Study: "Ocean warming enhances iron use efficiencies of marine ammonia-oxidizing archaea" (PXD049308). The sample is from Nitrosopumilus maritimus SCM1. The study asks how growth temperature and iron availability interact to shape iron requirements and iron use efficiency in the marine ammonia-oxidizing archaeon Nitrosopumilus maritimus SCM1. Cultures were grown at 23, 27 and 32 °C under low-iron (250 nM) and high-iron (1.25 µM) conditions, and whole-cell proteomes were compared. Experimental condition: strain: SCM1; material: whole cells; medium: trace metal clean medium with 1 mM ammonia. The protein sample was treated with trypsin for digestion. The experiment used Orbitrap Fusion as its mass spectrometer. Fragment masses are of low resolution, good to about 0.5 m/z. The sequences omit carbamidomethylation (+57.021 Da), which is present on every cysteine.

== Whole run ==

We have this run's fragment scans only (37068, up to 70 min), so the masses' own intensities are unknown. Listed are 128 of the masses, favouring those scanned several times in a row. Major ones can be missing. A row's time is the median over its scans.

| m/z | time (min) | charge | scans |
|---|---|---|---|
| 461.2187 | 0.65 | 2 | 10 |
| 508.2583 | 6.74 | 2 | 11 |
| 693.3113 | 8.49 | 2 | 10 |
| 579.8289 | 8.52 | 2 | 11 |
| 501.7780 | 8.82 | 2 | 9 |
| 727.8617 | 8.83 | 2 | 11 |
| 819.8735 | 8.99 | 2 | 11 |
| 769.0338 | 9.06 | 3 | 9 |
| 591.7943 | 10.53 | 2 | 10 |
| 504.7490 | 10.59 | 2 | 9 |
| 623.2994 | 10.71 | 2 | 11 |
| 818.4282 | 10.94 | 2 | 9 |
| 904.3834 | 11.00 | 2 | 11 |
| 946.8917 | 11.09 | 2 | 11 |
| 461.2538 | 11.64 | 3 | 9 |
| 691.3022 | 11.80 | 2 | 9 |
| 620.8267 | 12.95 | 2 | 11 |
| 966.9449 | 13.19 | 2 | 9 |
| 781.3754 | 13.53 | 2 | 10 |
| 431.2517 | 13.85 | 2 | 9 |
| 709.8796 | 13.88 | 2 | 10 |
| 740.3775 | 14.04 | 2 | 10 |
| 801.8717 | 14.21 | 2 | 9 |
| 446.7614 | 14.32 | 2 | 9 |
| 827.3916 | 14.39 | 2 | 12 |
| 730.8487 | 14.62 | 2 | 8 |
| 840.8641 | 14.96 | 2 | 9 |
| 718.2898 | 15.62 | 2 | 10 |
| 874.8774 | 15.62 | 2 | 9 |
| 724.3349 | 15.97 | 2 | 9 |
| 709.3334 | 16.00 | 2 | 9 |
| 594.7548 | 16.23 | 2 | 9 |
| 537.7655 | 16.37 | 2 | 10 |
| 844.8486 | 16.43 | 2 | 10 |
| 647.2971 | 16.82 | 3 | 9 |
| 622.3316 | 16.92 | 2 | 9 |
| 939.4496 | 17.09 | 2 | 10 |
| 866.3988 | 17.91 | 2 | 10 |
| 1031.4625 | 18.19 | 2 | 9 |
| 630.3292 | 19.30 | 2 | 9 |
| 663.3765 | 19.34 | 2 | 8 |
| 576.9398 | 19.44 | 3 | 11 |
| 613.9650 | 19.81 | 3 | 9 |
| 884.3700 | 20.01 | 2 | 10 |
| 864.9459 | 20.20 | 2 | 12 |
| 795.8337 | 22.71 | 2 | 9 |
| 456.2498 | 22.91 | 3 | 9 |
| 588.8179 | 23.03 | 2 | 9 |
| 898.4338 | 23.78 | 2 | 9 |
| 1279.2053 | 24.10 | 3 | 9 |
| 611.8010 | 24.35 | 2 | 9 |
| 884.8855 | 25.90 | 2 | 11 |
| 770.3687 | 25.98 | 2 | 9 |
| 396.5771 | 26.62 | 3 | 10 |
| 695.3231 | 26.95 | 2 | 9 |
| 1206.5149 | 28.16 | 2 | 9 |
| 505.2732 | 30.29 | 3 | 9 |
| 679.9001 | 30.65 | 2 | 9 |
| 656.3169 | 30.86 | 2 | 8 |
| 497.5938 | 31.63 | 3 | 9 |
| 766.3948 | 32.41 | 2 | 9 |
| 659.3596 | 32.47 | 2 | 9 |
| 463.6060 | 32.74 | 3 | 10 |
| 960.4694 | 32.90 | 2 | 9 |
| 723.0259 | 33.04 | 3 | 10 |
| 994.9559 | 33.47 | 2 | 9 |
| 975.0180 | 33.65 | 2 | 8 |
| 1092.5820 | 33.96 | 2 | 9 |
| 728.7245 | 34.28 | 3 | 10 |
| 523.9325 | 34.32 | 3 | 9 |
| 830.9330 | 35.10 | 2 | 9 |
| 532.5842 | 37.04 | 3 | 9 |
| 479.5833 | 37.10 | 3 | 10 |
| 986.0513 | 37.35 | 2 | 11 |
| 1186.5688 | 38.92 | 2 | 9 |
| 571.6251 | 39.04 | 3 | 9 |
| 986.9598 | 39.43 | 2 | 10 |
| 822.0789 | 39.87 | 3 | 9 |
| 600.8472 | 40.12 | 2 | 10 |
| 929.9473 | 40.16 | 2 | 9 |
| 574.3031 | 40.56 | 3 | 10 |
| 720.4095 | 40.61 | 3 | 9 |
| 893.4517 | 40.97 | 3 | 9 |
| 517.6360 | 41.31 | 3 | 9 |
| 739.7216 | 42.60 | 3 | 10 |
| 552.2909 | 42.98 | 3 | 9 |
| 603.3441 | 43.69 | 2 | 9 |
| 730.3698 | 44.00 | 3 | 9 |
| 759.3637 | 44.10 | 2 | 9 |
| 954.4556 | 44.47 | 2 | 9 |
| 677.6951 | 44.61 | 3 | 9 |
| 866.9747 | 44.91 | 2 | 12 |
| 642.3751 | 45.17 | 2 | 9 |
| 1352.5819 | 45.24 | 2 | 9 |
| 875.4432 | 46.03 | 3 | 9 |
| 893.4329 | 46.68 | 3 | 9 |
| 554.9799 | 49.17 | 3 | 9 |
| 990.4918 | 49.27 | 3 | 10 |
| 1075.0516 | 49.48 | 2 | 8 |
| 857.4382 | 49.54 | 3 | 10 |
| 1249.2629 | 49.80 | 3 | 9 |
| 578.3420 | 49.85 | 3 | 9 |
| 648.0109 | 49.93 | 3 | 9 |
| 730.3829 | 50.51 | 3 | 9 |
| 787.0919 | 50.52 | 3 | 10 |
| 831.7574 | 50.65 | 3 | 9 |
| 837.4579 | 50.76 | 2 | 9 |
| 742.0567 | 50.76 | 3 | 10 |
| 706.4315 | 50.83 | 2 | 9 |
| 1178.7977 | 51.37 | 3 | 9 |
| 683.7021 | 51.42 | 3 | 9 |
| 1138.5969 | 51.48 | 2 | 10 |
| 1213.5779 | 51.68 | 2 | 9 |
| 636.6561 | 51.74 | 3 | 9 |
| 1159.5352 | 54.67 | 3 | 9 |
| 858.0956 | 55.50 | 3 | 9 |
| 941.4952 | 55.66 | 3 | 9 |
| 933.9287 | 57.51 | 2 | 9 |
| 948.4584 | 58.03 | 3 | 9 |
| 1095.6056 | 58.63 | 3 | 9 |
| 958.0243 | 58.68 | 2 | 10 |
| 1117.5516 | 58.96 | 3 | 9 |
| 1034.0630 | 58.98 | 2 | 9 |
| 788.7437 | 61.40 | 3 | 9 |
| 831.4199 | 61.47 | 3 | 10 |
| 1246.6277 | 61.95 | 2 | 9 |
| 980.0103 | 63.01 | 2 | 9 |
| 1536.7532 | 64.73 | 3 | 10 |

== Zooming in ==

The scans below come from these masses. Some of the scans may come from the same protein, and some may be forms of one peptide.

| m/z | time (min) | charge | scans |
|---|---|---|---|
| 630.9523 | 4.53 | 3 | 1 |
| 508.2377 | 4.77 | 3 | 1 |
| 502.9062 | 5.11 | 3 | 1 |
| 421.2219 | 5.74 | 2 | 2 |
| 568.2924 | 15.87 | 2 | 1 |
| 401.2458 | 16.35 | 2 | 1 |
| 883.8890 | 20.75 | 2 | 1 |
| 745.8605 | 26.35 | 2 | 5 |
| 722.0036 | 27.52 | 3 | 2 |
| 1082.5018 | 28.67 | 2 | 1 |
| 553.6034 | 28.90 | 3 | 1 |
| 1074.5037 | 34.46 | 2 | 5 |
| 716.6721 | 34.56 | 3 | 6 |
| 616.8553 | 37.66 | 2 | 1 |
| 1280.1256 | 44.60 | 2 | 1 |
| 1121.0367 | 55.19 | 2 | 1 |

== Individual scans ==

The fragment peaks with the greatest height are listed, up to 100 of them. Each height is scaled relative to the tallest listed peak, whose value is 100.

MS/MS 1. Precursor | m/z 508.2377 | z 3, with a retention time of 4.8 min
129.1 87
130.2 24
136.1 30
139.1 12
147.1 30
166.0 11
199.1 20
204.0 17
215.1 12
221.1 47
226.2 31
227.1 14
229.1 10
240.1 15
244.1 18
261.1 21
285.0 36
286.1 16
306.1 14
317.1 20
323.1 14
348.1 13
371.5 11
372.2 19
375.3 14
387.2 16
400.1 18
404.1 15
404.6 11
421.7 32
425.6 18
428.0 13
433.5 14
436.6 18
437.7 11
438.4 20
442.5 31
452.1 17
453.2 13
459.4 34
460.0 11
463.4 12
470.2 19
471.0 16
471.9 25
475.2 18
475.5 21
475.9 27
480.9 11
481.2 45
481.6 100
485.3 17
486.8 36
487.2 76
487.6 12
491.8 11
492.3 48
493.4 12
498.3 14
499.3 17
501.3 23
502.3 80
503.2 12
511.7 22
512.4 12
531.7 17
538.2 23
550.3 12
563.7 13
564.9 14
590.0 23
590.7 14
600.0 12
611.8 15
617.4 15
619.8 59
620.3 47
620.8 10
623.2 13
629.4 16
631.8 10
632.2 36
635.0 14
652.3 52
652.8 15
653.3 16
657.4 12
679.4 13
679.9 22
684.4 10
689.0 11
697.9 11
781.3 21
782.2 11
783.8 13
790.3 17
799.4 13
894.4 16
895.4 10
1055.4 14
Likeliest peptide: M(+15.99)HSEKLENYNNK [98%]
Peak assignments:
y1-H2O: 129.1
immonium Y: 136.1
y1: 147.1
y2-NH3: 244.1
y2: 261.1
b2: 285.0
b3: 372.2
y3: 375.3
b10(3+): 421.7
y11(3+): 459.4
precursor-H2O(3+): 502.3
y8(2+): 511.7
y4: 538.2
y10(2+): 619.8
b10(2+): 632.2
y5: 652.3
b11(2+): 689.0
y6: 781.3
y6 M+1: 782.2
y7: 894.4
y7 M+1: 895.4

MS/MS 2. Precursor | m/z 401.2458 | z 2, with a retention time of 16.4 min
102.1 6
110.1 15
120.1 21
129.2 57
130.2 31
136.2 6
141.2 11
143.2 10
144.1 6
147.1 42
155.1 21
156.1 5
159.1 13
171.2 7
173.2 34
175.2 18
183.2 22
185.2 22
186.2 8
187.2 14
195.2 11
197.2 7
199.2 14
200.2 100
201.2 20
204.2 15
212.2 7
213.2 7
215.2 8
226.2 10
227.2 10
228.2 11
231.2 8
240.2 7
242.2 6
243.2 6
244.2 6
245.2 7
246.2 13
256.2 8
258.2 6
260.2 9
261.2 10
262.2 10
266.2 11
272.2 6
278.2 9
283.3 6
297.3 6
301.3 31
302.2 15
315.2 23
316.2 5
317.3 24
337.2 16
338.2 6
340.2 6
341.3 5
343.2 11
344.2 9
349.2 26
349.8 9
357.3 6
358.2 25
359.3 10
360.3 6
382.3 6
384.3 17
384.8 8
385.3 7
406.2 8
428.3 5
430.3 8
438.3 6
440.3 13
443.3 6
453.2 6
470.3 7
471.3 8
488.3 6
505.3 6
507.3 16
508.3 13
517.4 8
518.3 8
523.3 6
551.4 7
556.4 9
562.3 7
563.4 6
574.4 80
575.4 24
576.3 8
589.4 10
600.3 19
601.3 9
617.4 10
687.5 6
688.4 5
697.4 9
Likeliest peptide: SLQNIVK [60%]; or NIGSLGIK [15%]; or another sequence or form [25%]
The evidence is split between these peptides.
Peak assignments (first sequence):
y1-H2O: 129.2
y1: 147.1
a2: 173.2
b2-H2O: 183.2
y2-H2O: 228.2
y2: 246.2
a3 or y5(2+): 301.3
b4: 443.3
b5: 556.4

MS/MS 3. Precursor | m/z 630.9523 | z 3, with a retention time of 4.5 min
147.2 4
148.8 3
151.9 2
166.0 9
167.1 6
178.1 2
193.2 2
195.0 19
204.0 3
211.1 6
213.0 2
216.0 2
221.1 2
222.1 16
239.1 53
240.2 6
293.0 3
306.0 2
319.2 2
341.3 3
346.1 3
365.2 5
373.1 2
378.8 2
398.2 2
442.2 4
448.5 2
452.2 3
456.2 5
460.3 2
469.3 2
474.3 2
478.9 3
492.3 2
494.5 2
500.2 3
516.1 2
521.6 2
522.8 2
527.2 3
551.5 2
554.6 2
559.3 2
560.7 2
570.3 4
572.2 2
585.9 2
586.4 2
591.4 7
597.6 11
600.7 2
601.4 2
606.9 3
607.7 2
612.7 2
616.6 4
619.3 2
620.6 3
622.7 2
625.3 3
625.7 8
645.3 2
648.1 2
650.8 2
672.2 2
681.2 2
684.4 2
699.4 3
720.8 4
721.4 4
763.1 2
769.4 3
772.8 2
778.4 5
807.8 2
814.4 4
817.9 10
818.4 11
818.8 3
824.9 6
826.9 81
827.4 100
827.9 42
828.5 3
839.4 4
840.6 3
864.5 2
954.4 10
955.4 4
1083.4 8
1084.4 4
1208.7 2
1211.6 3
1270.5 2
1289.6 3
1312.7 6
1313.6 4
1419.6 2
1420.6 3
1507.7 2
Likeliest peptide: THPDKTKEDSEEEMSK [99%]
Peak assignments:
y1: 147.2
a2: 211.1
b2-NH3: 222.1
b2: 239.1
y3: 365.2
b10(2+): 570.3
y15(3+) or y10-H2O(2+): 597.6
b12(2+): 699.4
y12(2+): 720.8
y13(2+): 778.4
y14-H2O(2+): 817.9
y14(2+): 826.9
y7: 839.4
y7 M+1: 840.6
y8: 954.4
y8 M+1: 955.4
y9: 1083.4
y9 M+1: 1084.4
y10: 1211.6
y11: 1312.7
y11 M+1: 1313.6

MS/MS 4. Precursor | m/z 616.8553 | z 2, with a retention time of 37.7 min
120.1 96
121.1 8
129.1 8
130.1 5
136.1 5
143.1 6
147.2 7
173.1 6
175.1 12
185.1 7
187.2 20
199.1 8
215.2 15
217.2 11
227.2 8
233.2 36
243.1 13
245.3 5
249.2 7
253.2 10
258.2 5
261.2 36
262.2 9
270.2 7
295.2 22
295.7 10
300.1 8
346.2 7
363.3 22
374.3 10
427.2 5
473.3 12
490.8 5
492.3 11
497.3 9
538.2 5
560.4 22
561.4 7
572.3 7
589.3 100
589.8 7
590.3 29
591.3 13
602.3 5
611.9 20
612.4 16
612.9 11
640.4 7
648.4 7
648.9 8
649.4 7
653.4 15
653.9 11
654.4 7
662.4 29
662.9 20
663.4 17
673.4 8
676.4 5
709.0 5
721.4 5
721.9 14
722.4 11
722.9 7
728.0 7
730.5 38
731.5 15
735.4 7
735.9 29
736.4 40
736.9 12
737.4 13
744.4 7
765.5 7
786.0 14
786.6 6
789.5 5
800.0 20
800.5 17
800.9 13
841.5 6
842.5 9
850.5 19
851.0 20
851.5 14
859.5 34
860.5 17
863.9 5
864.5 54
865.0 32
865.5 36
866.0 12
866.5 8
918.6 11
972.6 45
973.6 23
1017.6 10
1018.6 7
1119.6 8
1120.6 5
Likeliest peptide: IFLEGLSGIGAR [99%]
Peak assignments:
immonium F: 120.1
y1: 175.1
a2: 233.2
b2-H2O: 243.1
b2: 261.2
a3: 346.2
b3: 374.3
y5: 473.3
y6 or b5: 560.4
y7 or b6: 673.4
y8: 730.5
y8 M+1: 731.5
a8: 789.5
y9-H2O: 841.5
y9-NH3: 842.5
y9: 859.5
y9 M+1: 860.5
y10: 972.6
y10 M+1: 973.6
y11: 1119.6
y11 M+1: 1120.6

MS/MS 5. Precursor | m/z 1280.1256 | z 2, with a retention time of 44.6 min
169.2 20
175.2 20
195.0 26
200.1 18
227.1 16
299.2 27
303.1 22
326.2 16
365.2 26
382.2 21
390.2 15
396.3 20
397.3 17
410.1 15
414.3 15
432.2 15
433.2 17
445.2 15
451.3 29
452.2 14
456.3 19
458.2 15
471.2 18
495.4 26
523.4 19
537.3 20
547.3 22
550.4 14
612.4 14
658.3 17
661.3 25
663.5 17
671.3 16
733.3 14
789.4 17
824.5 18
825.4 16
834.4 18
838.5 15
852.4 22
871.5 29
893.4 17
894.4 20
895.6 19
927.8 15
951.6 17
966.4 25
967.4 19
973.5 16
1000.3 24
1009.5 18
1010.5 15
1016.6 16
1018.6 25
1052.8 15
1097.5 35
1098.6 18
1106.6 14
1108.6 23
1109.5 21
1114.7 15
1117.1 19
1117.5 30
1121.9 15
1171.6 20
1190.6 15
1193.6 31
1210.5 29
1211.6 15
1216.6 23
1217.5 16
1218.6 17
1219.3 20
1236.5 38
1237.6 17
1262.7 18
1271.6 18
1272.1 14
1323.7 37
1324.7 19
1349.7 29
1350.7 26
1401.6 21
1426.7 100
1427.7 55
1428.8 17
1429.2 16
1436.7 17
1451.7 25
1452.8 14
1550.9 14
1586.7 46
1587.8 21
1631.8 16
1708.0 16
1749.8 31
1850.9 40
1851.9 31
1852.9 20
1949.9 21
Likeliest peptide: VGGLPVSVTYCPLCYTNQVFER [99%]
Peak assignments:
y1: 175.2
a4: 299.2
a5: 396.3
y3-H2O: 433.2
y3: 451.3
a6: 495.4
b6: 523.4
y4: 550.4
y7: 893.4
b10: 973.5
y18(2+): 1117.1
y9: 1216.6
y9 M+1: 1217.5
y11: 1426.7
y11 M+1: 1427.7
y12: 1586.7
y12 M+1: 1587.8
y13: 1749.8
y14: 1850.9
y14 M+1: 1851.9
y15: 1949.9

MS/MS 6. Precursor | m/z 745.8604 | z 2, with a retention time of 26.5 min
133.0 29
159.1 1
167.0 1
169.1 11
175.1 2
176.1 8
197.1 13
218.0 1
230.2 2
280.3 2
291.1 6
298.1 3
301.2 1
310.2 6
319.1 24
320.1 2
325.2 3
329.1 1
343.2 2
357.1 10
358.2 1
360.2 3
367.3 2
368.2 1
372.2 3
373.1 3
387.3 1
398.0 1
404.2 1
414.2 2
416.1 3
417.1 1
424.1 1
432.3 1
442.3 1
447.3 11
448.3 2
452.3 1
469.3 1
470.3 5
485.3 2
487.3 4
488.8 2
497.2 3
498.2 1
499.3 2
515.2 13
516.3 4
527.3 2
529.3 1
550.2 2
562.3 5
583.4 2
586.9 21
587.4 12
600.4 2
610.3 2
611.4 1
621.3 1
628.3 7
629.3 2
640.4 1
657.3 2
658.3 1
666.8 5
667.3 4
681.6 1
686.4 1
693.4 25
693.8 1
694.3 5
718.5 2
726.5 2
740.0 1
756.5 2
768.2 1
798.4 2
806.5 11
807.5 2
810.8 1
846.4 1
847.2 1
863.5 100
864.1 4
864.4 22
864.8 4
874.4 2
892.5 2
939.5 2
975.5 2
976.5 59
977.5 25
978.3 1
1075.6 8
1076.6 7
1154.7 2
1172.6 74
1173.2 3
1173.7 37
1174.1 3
Likeliest peptide: TGCPVIGIMDSGGAR [99%]
Peak assignments:
a3: 291.1
b3: 319.1
y4: 360.2
b4: 416.1
y5: 447.3
y5 M+1: 448.3
a5: 487.3
y10(2+): 488.8
b5-H2O: 497.2
b5: 515.2
b5 M+1: 516.3
y6: 562.3
y12(2+): 586.9
b6: 628.3
b6 M+1: 629.3
y13(2+): 666.8
b7-H2O: 667.3
y7: 693.4
y8: 806.5
y8 M+1: 807.5
y9: 863.5
y10: 976.5
y10 M+1: 977.5
y11: 1075.6
y11 M+1: 1076.6
y12-H2O: 1154.7
y12: 1172.6

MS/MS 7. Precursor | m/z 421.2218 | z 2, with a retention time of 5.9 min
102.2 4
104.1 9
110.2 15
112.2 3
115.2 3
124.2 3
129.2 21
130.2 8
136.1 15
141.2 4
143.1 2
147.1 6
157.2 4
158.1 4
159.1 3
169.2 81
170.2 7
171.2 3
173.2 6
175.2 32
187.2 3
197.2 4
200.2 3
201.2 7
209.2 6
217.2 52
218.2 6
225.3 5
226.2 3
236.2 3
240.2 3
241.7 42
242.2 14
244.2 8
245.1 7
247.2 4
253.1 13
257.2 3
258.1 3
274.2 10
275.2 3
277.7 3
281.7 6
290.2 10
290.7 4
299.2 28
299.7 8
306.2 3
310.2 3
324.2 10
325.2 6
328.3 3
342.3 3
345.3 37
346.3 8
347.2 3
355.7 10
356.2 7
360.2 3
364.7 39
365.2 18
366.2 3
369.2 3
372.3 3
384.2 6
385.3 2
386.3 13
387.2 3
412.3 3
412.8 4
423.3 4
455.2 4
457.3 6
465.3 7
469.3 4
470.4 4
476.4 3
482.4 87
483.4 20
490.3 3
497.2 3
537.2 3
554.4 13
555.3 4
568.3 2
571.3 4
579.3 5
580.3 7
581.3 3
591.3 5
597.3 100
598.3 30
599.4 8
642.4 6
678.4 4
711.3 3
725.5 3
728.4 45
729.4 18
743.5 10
Likeliest peptide: LMDHAVR [99%]
Peak assignments:
immonium M: 104.1
immonium H: 110.2
y1-H2O: 157.2
y1-NH3: 158.1
y1: 175.2
a2: 217.2
y4(2+): 241.7
y2-NH3: 257.2
y2: 274.2
y5(2+): 299.2
b3-H2O: 342.3
y3: 345.3
b3: 360.2
y6(2+): 364.7
y4-NH3: 465.3
y4: 482.4
y4 M+1: 483.4
b4: 497.2
b5: 568.3
y5-H2O: 579.3
y5-NH3: 580.3
y5-NH3 M+1: 581.3
y5: 597.3
y5 M+1: 598.3
y6: 728.4
y6 M+1: 729.4

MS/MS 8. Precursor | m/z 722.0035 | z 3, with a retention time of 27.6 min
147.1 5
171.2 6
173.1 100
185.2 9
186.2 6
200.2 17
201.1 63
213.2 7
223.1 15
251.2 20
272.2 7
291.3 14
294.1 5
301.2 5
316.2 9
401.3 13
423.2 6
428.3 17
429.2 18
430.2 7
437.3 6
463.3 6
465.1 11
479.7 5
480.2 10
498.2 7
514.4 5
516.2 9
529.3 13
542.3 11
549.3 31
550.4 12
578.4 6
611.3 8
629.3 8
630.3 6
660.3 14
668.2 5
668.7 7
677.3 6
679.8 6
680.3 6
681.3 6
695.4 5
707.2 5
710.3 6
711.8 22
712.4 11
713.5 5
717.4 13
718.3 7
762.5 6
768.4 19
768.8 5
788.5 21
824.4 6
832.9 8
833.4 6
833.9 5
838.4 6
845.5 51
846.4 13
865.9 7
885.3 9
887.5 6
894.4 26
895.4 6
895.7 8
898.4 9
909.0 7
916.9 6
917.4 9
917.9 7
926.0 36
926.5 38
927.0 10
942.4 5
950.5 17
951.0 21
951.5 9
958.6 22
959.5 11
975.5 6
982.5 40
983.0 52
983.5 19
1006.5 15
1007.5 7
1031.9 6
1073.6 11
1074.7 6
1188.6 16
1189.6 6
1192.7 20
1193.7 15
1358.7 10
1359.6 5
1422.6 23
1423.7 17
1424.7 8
Likeliest peptide: TVLGEEISM(+15.99)DDLGGAMTHGSK [99%]
Peak assignments:
y1: 147.1
a2: 173.1
b2: 201.1
y3: 291.3
y9(2+): 423.2
y4: 428.3
y5: 529.3
b6-H2O: 611.3
b6: 629.3
y6 or b12(2+): 660.3
b13-H2O(2+): 679.8
y14(2+): 711.8
b14(2+): 717.4
y15(2+): 768.4
y8: 788.5
y16(2+): 832.9
y9: 845.5
y9 M+1: 846.4
y18(2+): 926.0
y10: 958.6
y10 M+1: 959.5
y19(2+): 982.5
y11: 1073.6
y11 M+1: 1074.7
y12: 1188.6
y12 M+1: 1189.6
b13-H2O: 1358.7
b13-H2O M+1: 1359.6
y14: 1422.6
y14 M+1: 1423.7

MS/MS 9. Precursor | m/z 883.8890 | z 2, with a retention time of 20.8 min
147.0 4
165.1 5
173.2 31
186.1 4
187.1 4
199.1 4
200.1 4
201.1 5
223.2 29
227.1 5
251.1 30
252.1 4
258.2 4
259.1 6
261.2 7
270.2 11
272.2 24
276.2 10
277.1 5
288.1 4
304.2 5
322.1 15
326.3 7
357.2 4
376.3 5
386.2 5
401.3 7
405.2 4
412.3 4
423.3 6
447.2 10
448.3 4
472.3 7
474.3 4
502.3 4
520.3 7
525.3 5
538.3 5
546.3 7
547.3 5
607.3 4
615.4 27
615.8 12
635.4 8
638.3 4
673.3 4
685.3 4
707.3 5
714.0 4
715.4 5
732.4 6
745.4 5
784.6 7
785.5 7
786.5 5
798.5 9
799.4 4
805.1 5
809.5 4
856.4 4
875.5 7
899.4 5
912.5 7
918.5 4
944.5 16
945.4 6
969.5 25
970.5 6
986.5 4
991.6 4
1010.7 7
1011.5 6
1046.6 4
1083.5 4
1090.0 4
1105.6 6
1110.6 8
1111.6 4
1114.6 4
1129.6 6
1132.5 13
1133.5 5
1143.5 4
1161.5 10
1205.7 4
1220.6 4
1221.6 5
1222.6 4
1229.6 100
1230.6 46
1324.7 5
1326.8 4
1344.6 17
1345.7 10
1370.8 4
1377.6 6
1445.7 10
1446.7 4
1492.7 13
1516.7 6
Likeliest peptide: SYATDPYGNYYAEPR [99%]
Peak assignments:
a2: 223.2
b2: 251.1
y2: 272.2
b3-H2O: 304.2
b3: 322.1
y3: 401.3
b4-H2O: 405.2
b4: 423.3
y4: 472.3
b5-H2O: 520.3
b5: 538.3
a6: 607.3
y10(2+): 615.4
y6: 798.5
y6 M+1: 799.4
y7: 912.5
y8: 969.5
y8 M+1: 970.5
y9 or b10: 1132.5
y10: 1229.6
y10 M+1: 1230.6
y11: 1344.6
y11 M+1: 1345.7
y12: 1445.7
y12 M+1: 1446.7
y13: 1516.7

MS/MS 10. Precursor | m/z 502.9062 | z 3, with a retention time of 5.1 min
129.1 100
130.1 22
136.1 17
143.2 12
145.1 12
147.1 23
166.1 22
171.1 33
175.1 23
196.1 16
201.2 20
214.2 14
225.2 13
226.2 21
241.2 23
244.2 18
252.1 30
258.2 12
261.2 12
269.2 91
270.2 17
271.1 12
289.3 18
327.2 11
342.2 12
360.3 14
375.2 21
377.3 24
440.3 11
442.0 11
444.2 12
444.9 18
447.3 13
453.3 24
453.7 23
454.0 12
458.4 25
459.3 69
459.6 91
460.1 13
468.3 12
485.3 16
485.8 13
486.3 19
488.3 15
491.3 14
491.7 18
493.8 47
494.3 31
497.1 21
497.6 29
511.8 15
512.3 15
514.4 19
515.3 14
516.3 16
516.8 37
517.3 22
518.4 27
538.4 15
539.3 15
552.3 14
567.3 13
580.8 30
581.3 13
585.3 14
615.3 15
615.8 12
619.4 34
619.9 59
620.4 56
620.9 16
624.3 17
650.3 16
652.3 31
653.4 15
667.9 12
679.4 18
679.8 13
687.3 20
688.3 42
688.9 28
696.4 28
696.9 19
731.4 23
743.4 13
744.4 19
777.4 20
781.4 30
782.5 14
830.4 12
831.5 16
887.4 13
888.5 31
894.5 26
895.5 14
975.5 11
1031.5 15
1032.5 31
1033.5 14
Compared with scan 1, the neutral mass is about 15.99 Da lighter. The peaks in common include that scan's y3, y4, y5, y6, y7, y8(2+), y10(2+) and y11(3+). Shifted by that mass: that scan's b2 to 269.2.
Likeliest peptide: MHSEKLENYNNK [99%]
Peak assignments:
y1-H2O: 129.1
immonium Y: 136.1
y1: 147.1
a2: 241.2
y2: 261.2
b2: 269.2
y3: 375.2
y11(3+): 459.6
b4 or b8(2+): 485.3
y8(2+): 511.8
y4: 538.4
y10(2+): 619.9
y5: 652.3
y5 M+1: 653.4
y11(2+): 688.3
y6: 781.4
y6 M+1: 782.5
y7: 894.5
y7 M+1: 895.5

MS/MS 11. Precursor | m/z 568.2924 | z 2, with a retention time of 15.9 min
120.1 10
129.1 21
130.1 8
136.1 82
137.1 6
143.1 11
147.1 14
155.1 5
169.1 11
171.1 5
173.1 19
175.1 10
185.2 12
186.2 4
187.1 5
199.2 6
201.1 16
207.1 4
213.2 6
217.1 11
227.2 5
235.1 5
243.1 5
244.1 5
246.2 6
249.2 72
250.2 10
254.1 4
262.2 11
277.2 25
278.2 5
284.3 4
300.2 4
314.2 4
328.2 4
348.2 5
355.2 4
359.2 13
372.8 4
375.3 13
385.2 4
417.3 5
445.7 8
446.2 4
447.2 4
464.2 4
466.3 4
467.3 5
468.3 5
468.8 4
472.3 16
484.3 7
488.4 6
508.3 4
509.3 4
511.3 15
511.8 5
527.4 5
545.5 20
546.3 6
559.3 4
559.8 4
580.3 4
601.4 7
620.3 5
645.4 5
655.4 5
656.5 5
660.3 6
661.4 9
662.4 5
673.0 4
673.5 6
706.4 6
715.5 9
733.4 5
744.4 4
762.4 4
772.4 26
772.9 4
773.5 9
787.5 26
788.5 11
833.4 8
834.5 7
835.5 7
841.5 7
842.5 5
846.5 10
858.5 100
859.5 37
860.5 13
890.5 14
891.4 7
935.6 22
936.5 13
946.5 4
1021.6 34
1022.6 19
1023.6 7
Likeliest peptide: AEYGNEIAIR [99%]
Peak assignments:
immonium Y: 136.1
a2: 173.1
y1: 175.1
b2: 201.1
y3: 359.2
y4: 472.3
y5: 601.4
y6: 715.5
y7: 772.4
y8: 935.6
y8 M+1: 936.5

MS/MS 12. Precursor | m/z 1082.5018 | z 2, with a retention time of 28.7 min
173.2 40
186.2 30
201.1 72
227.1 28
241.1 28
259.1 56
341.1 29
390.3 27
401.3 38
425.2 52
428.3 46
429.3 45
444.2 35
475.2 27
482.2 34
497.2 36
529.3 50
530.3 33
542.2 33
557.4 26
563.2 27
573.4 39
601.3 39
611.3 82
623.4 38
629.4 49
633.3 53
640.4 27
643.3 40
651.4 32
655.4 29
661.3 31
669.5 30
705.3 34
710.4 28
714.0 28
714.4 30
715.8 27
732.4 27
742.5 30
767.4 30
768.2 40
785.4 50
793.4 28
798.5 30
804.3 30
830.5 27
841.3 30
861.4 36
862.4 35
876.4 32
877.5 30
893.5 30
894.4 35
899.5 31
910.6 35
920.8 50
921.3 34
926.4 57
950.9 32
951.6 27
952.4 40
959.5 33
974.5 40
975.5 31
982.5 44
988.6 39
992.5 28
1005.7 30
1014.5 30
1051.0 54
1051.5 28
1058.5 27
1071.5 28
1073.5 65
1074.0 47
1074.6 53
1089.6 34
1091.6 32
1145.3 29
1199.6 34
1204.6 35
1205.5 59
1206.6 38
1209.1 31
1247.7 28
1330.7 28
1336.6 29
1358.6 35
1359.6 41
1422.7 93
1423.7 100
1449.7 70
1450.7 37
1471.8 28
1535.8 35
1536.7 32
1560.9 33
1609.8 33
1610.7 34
The same neutral mass as scan 8, at another charge. A modification may sit on another residue here, which would move the fragments between the two sites. Recurring here: scan 8's b2, b6, y4, y5, y14 and y19(2+).
Likeliest peptide: TVLGEEISMDDLGGAM(+15.99)THGSK [99%]
Peak assignments:
a2: 173.2
b2: 201.1
y4: 428.3
b5-H2O: 482.2
y5: 529.3
b6-H2O: 611.3
b6: 629.4
a7: 714.4
b7: 742.5
y8: 804.3
y9: 861.4
y10: 974.5
y10 M+1: 975.5
y19(2+): 982.5
y11-H2O: 1071.5
precursor-H2O(2+): 1073.5
y11: 1089.6
y12: 1204.6
y14: 1422.7
y14 M+1: 1423.7
y15: 1535.8
y15 M+1: 1536.7

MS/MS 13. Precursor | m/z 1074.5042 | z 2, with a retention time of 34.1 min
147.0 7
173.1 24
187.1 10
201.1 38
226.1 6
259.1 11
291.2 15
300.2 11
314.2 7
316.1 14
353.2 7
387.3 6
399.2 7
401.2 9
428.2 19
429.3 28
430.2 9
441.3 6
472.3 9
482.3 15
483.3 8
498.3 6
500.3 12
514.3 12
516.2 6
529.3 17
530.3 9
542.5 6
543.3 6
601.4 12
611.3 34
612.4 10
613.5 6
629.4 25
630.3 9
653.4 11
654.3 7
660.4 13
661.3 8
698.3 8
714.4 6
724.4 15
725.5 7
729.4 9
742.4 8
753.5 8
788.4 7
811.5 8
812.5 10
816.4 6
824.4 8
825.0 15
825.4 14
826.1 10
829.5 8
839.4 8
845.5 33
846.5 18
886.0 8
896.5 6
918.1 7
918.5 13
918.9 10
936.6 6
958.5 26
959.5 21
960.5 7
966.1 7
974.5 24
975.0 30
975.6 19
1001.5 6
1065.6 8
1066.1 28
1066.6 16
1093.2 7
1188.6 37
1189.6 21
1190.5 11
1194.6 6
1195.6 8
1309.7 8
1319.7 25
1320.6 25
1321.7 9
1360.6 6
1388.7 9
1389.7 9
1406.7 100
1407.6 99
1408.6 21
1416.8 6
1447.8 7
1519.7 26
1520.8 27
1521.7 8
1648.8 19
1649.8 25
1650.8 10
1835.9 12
Against scan 8, this peptide measures about 15.99 Da lighter. Recurring here: scan 8's b6, y3, y4, y5, y8, y9, y10 and y12. Shifted by that mass, divided by the ion's charge: that scan's y14 to 1406.7, y16(2+) to 825.0, y18(2+) to 918.1, y19(2+) to 974.5.
Likeliest peptide: TVLGEEISMDDLGGAMTHGSK [99%]
Peak assignments:
a2: 173.1
b2: 201.1
y3: 291.2
b3: 314.2
b4-H2O: 353.2
y4: 428.2
a5: 472.3
b5-H2O: 482.3
b5: 500.3
y5: 529.3
a6: 601.4
b6-H2O: 611.3
b6-H2O M+1: 612.4
b6: 629.4
b6 M+1: 630.3
y6: 660.4
b7-H2O: 724.4
b7: 742.4
y8: 788.4
b8-H2O: 811.5
b8-NH3: 812.5
y16(2+): 825.0
b8: 829.5
y9: 845.5
y9 M+1: 846.5
y18(2+): 918.1
y10: 958.5
b9: 960.5
y19(2+): 974.5
b20(2+): 1001.5
precursor-H2O(2+): 1065.6
y12: 1188.6
y12 M+1: 1189.6
y13: 1319.7
y13 M+1: 1320.6
b13: 1360.6
y14-H2O: 1388.7
y14: 1406.7
y14 M+1: 1407.6
y15: 1519.7
y15 M+1: 1520.8
y16: 1648.8

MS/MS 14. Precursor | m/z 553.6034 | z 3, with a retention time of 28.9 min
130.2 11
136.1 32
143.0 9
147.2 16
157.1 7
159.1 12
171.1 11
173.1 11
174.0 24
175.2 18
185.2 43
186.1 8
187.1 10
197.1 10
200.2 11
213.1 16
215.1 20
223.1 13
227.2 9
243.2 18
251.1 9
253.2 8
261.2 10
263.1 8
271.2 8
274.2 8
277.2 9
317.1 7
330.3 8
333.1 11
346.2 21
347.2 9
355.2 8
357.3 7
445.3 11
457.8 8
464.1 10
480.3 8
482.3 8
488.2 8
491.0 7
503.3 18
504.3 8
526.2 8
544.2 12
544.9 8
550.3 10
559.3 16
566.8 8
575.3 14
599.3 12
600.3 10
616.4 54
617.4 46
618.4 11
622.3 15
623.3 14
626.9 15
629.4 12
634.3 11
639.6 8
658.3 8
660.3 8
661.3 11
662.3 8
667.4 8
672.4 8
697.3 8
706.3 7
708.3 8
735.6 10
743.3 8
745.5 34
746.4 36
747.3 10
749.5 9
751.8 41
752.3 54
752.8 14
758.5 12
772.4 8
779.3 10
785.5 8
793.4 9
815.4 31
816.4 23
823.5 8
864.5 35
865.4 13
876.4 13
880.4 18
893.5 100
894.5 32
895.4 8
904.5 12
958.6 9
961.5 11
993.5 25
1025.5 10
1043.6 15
Likeliest peptide: FFTDGVVGGYGNVNGR [99%]
Peak assignments:
immonium Y: 136.1
y1-H2O: 157.1
y1: 175.2
b2-H2O: 277.2
y3: 346.2
y4: 445.3
y5: 559.3
y6: 616.4
b6: 667.4
y7: 779.3
b8: 823.5
b9: 880.4
y9: 893.5
y9 M+1: 894.5
b10: 1043.6

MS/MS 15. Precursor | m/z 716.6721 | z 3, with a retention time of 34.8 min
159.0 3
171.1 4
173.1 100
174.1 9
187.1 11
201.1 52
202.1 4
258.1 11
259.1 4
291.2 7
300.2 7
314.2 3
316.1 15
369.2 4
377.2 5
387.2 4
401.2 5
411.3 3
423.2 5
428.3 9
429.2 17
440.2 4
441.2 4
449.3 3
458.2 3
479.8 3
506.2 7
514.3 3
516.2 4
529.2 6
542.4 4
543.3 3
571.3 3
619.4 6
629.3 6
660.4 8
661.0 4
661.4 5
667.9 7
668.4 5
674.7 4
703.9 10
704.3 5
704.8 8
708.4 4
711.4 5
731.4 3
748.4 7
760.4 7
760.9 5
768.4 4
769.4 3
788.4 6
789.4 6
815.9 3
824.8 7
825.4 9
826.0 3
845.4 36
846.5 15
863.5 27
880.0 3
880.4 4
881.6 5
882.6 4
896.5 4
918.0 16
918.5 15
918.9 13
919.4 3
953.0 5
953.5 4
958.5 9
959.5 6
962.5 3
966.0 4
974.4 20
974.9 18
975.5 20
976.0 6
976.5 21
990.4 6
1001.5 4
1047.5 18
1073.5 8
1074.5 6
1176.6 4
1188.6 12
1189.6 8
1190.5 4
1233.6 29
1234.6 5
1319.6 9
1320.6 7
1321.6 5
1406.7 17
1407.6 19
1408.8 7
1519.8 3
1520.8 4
The same neutral mass as scan 13, in a different charge state. Recurring here: scan 13's y10, y12, y13, y14, y15, y16(2+), y18(2+) and y19(2+).
Likeliest peptide: TVLGEEISMDDLGGAMTHGSK [99%]
Peak assignments:
a2: 173.1
b2: 201.1
y3: 291.2
b3: 314.2
y9(2+): 423.2
y4: 428.3
y10(2+): 479.8
b6: 629.3
y14(2+): 703.9
y7: 731.4
y15(2+): 760.4
y8: 788.4
y16(2+): 824.8
y9: 845.4
y9 M+1: 846.5
y18(2+): 918.0
y10: 958.5
y10 M+1: 959.5
y19(2+): 974.4
b20(2+): 1001.5
a10: 1047.5
y11: 1073.5
y11 M+1: 1074.5
y12: 1188.6
y12 M+1: 1189.6
y13: 1319.6
y13 M+1: 1320.6
y14: 1406.7
y14 M+1: 1407.6
y15: 1519.8
y15 M+1: 1520.8

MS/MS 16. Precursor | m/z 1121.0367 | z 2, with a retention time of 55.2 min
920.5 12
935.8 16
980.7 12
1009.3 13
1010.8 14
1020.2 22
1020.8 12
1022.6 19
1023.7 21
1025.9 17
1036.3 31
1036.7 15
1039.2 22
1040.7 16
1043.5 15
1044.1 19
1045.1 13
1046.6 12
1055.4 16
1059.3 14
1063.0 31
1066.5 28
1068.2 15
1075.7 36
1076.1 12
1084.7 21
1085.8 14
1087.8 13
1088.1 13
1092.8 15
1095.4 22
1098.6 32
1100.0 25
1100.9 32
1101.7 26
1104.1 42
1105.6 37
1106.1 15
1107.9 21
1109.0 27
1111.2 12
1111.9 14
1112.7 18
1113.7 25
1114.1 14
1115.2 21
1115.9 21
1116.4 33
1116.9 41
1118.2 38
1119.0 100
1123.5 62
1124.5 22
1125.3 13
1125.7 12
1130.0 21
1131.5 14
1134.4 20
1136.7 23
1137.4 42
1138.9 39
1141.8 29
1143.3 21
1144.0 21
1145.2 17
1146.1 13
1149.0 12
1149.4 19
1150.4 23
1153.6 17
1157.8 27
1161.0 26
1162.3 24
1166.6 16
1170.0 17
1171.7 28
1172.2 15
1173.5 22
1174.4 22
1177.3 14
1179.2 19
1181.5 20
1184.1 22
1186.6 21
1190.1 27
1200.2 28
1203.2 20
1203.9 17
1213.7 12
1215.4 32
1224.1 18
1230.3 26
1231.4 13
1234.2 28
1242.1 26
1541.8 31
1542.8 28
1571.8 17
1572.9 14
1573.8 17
Likeliest peptide: GSIVDIDPFGSPAAFFDCGIR [60%]; or another sequence or form [40%]
Peak assignments:
y10: 1153.6
y14: 1541.8
y14 M+1: 1542.8

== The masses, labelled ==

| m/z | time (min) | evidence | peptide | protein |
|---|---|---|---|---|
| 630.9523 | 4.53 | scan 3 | THPDKTKEDSEEEMSK | Heat shock protein DnaJ domain protein (A9A4E4) |
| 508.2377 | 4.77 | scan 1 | M(+15.99)HSEKLENYNNK | Carboxyl transferase (A9A340) |
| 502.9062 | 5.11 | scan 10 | MHSEKLENYNNK | Carboxyl transferase (A9A340) |
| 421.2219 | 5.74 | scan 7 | LMDHAVR | Carboxyl transferase (A9A340) |
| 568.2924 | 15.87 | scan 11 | AEYGNEIAIR | tRNA (guanine(26)-N(2))-dimethyltransferase (A9A3M8) |
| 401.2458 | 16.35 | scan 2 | SLQNIVK (uncertain) | nusA, if the peptide is right |
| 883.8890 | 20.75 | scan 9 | SYATDPYGNYYAEPR | DUF3179 domain-containing protein (A9A4L4) |
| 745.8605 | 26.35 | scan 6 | TGCPVIGIMDSGGAR | Carboxyl transferase (A9A340) |
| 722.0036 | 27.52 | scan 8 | TVLGEEISM(+15.99)DDLGGAMTHGSK | Carboxyl transferase (A9A340) |
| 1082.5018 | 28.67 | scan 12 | TVLGEEISMDDLGGAM(+15.99)THGSK | Carboxyl transferase (A9A340) |
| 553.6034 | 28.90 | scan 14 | FFTDGVVGGYGNVNGR | Carboxyl transferase (A9A340) |
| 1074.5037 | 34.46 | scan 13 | TVLGEEISMDDLGGAMTHGSK | Carboxyl transferase (A9A340) |
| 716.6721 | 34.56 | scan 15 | TVLGEEISMDDLGGAMTHGSK | Carboxyl transferase (A9A340) |
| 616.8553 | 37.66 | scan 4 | IFLEGLSGIGAR | tRNA (guanine(26)-N(2))-dimethyltransferase (A9A3M8) |
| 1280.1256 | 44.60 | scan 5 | VGGLPVSVTYCPLCYTNQVFER | DUF3179 domain-containing protein (A9A4L4) |
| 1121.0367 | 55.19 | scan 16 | GSIVDIDPFGSPAAFFDCGIR (uncertain) | tRNA (guanine(26)-N(2))-dimethyltransferase (A9A3M8), if the peptide is right |

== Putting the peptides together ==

- Scans 1, 6, 7, 8, 10, 12, 13, 14 and 15: 5 peptides of Carboxyl transferase (Nmar_0272, A9A340). These scans cover residues 1-12, 70-85, 112-133 and 201-221 of its 515 residues.
- Scans 4 and 11: 2 peptides of tRNA (guanine(26)-N(2))-dimethyltransferase (Nmar_1394, A9A3M8). These scans cover residues 64-75 and 191-200 of its 382 residues. Scan 16 may belong here too.
- Scans 5 and 9: 2 peptides of DUF3179 domain-containing protein (Nmar_1096, A9A4L4). These scans cover residues 127-148 and 228-242 of its 375 residues.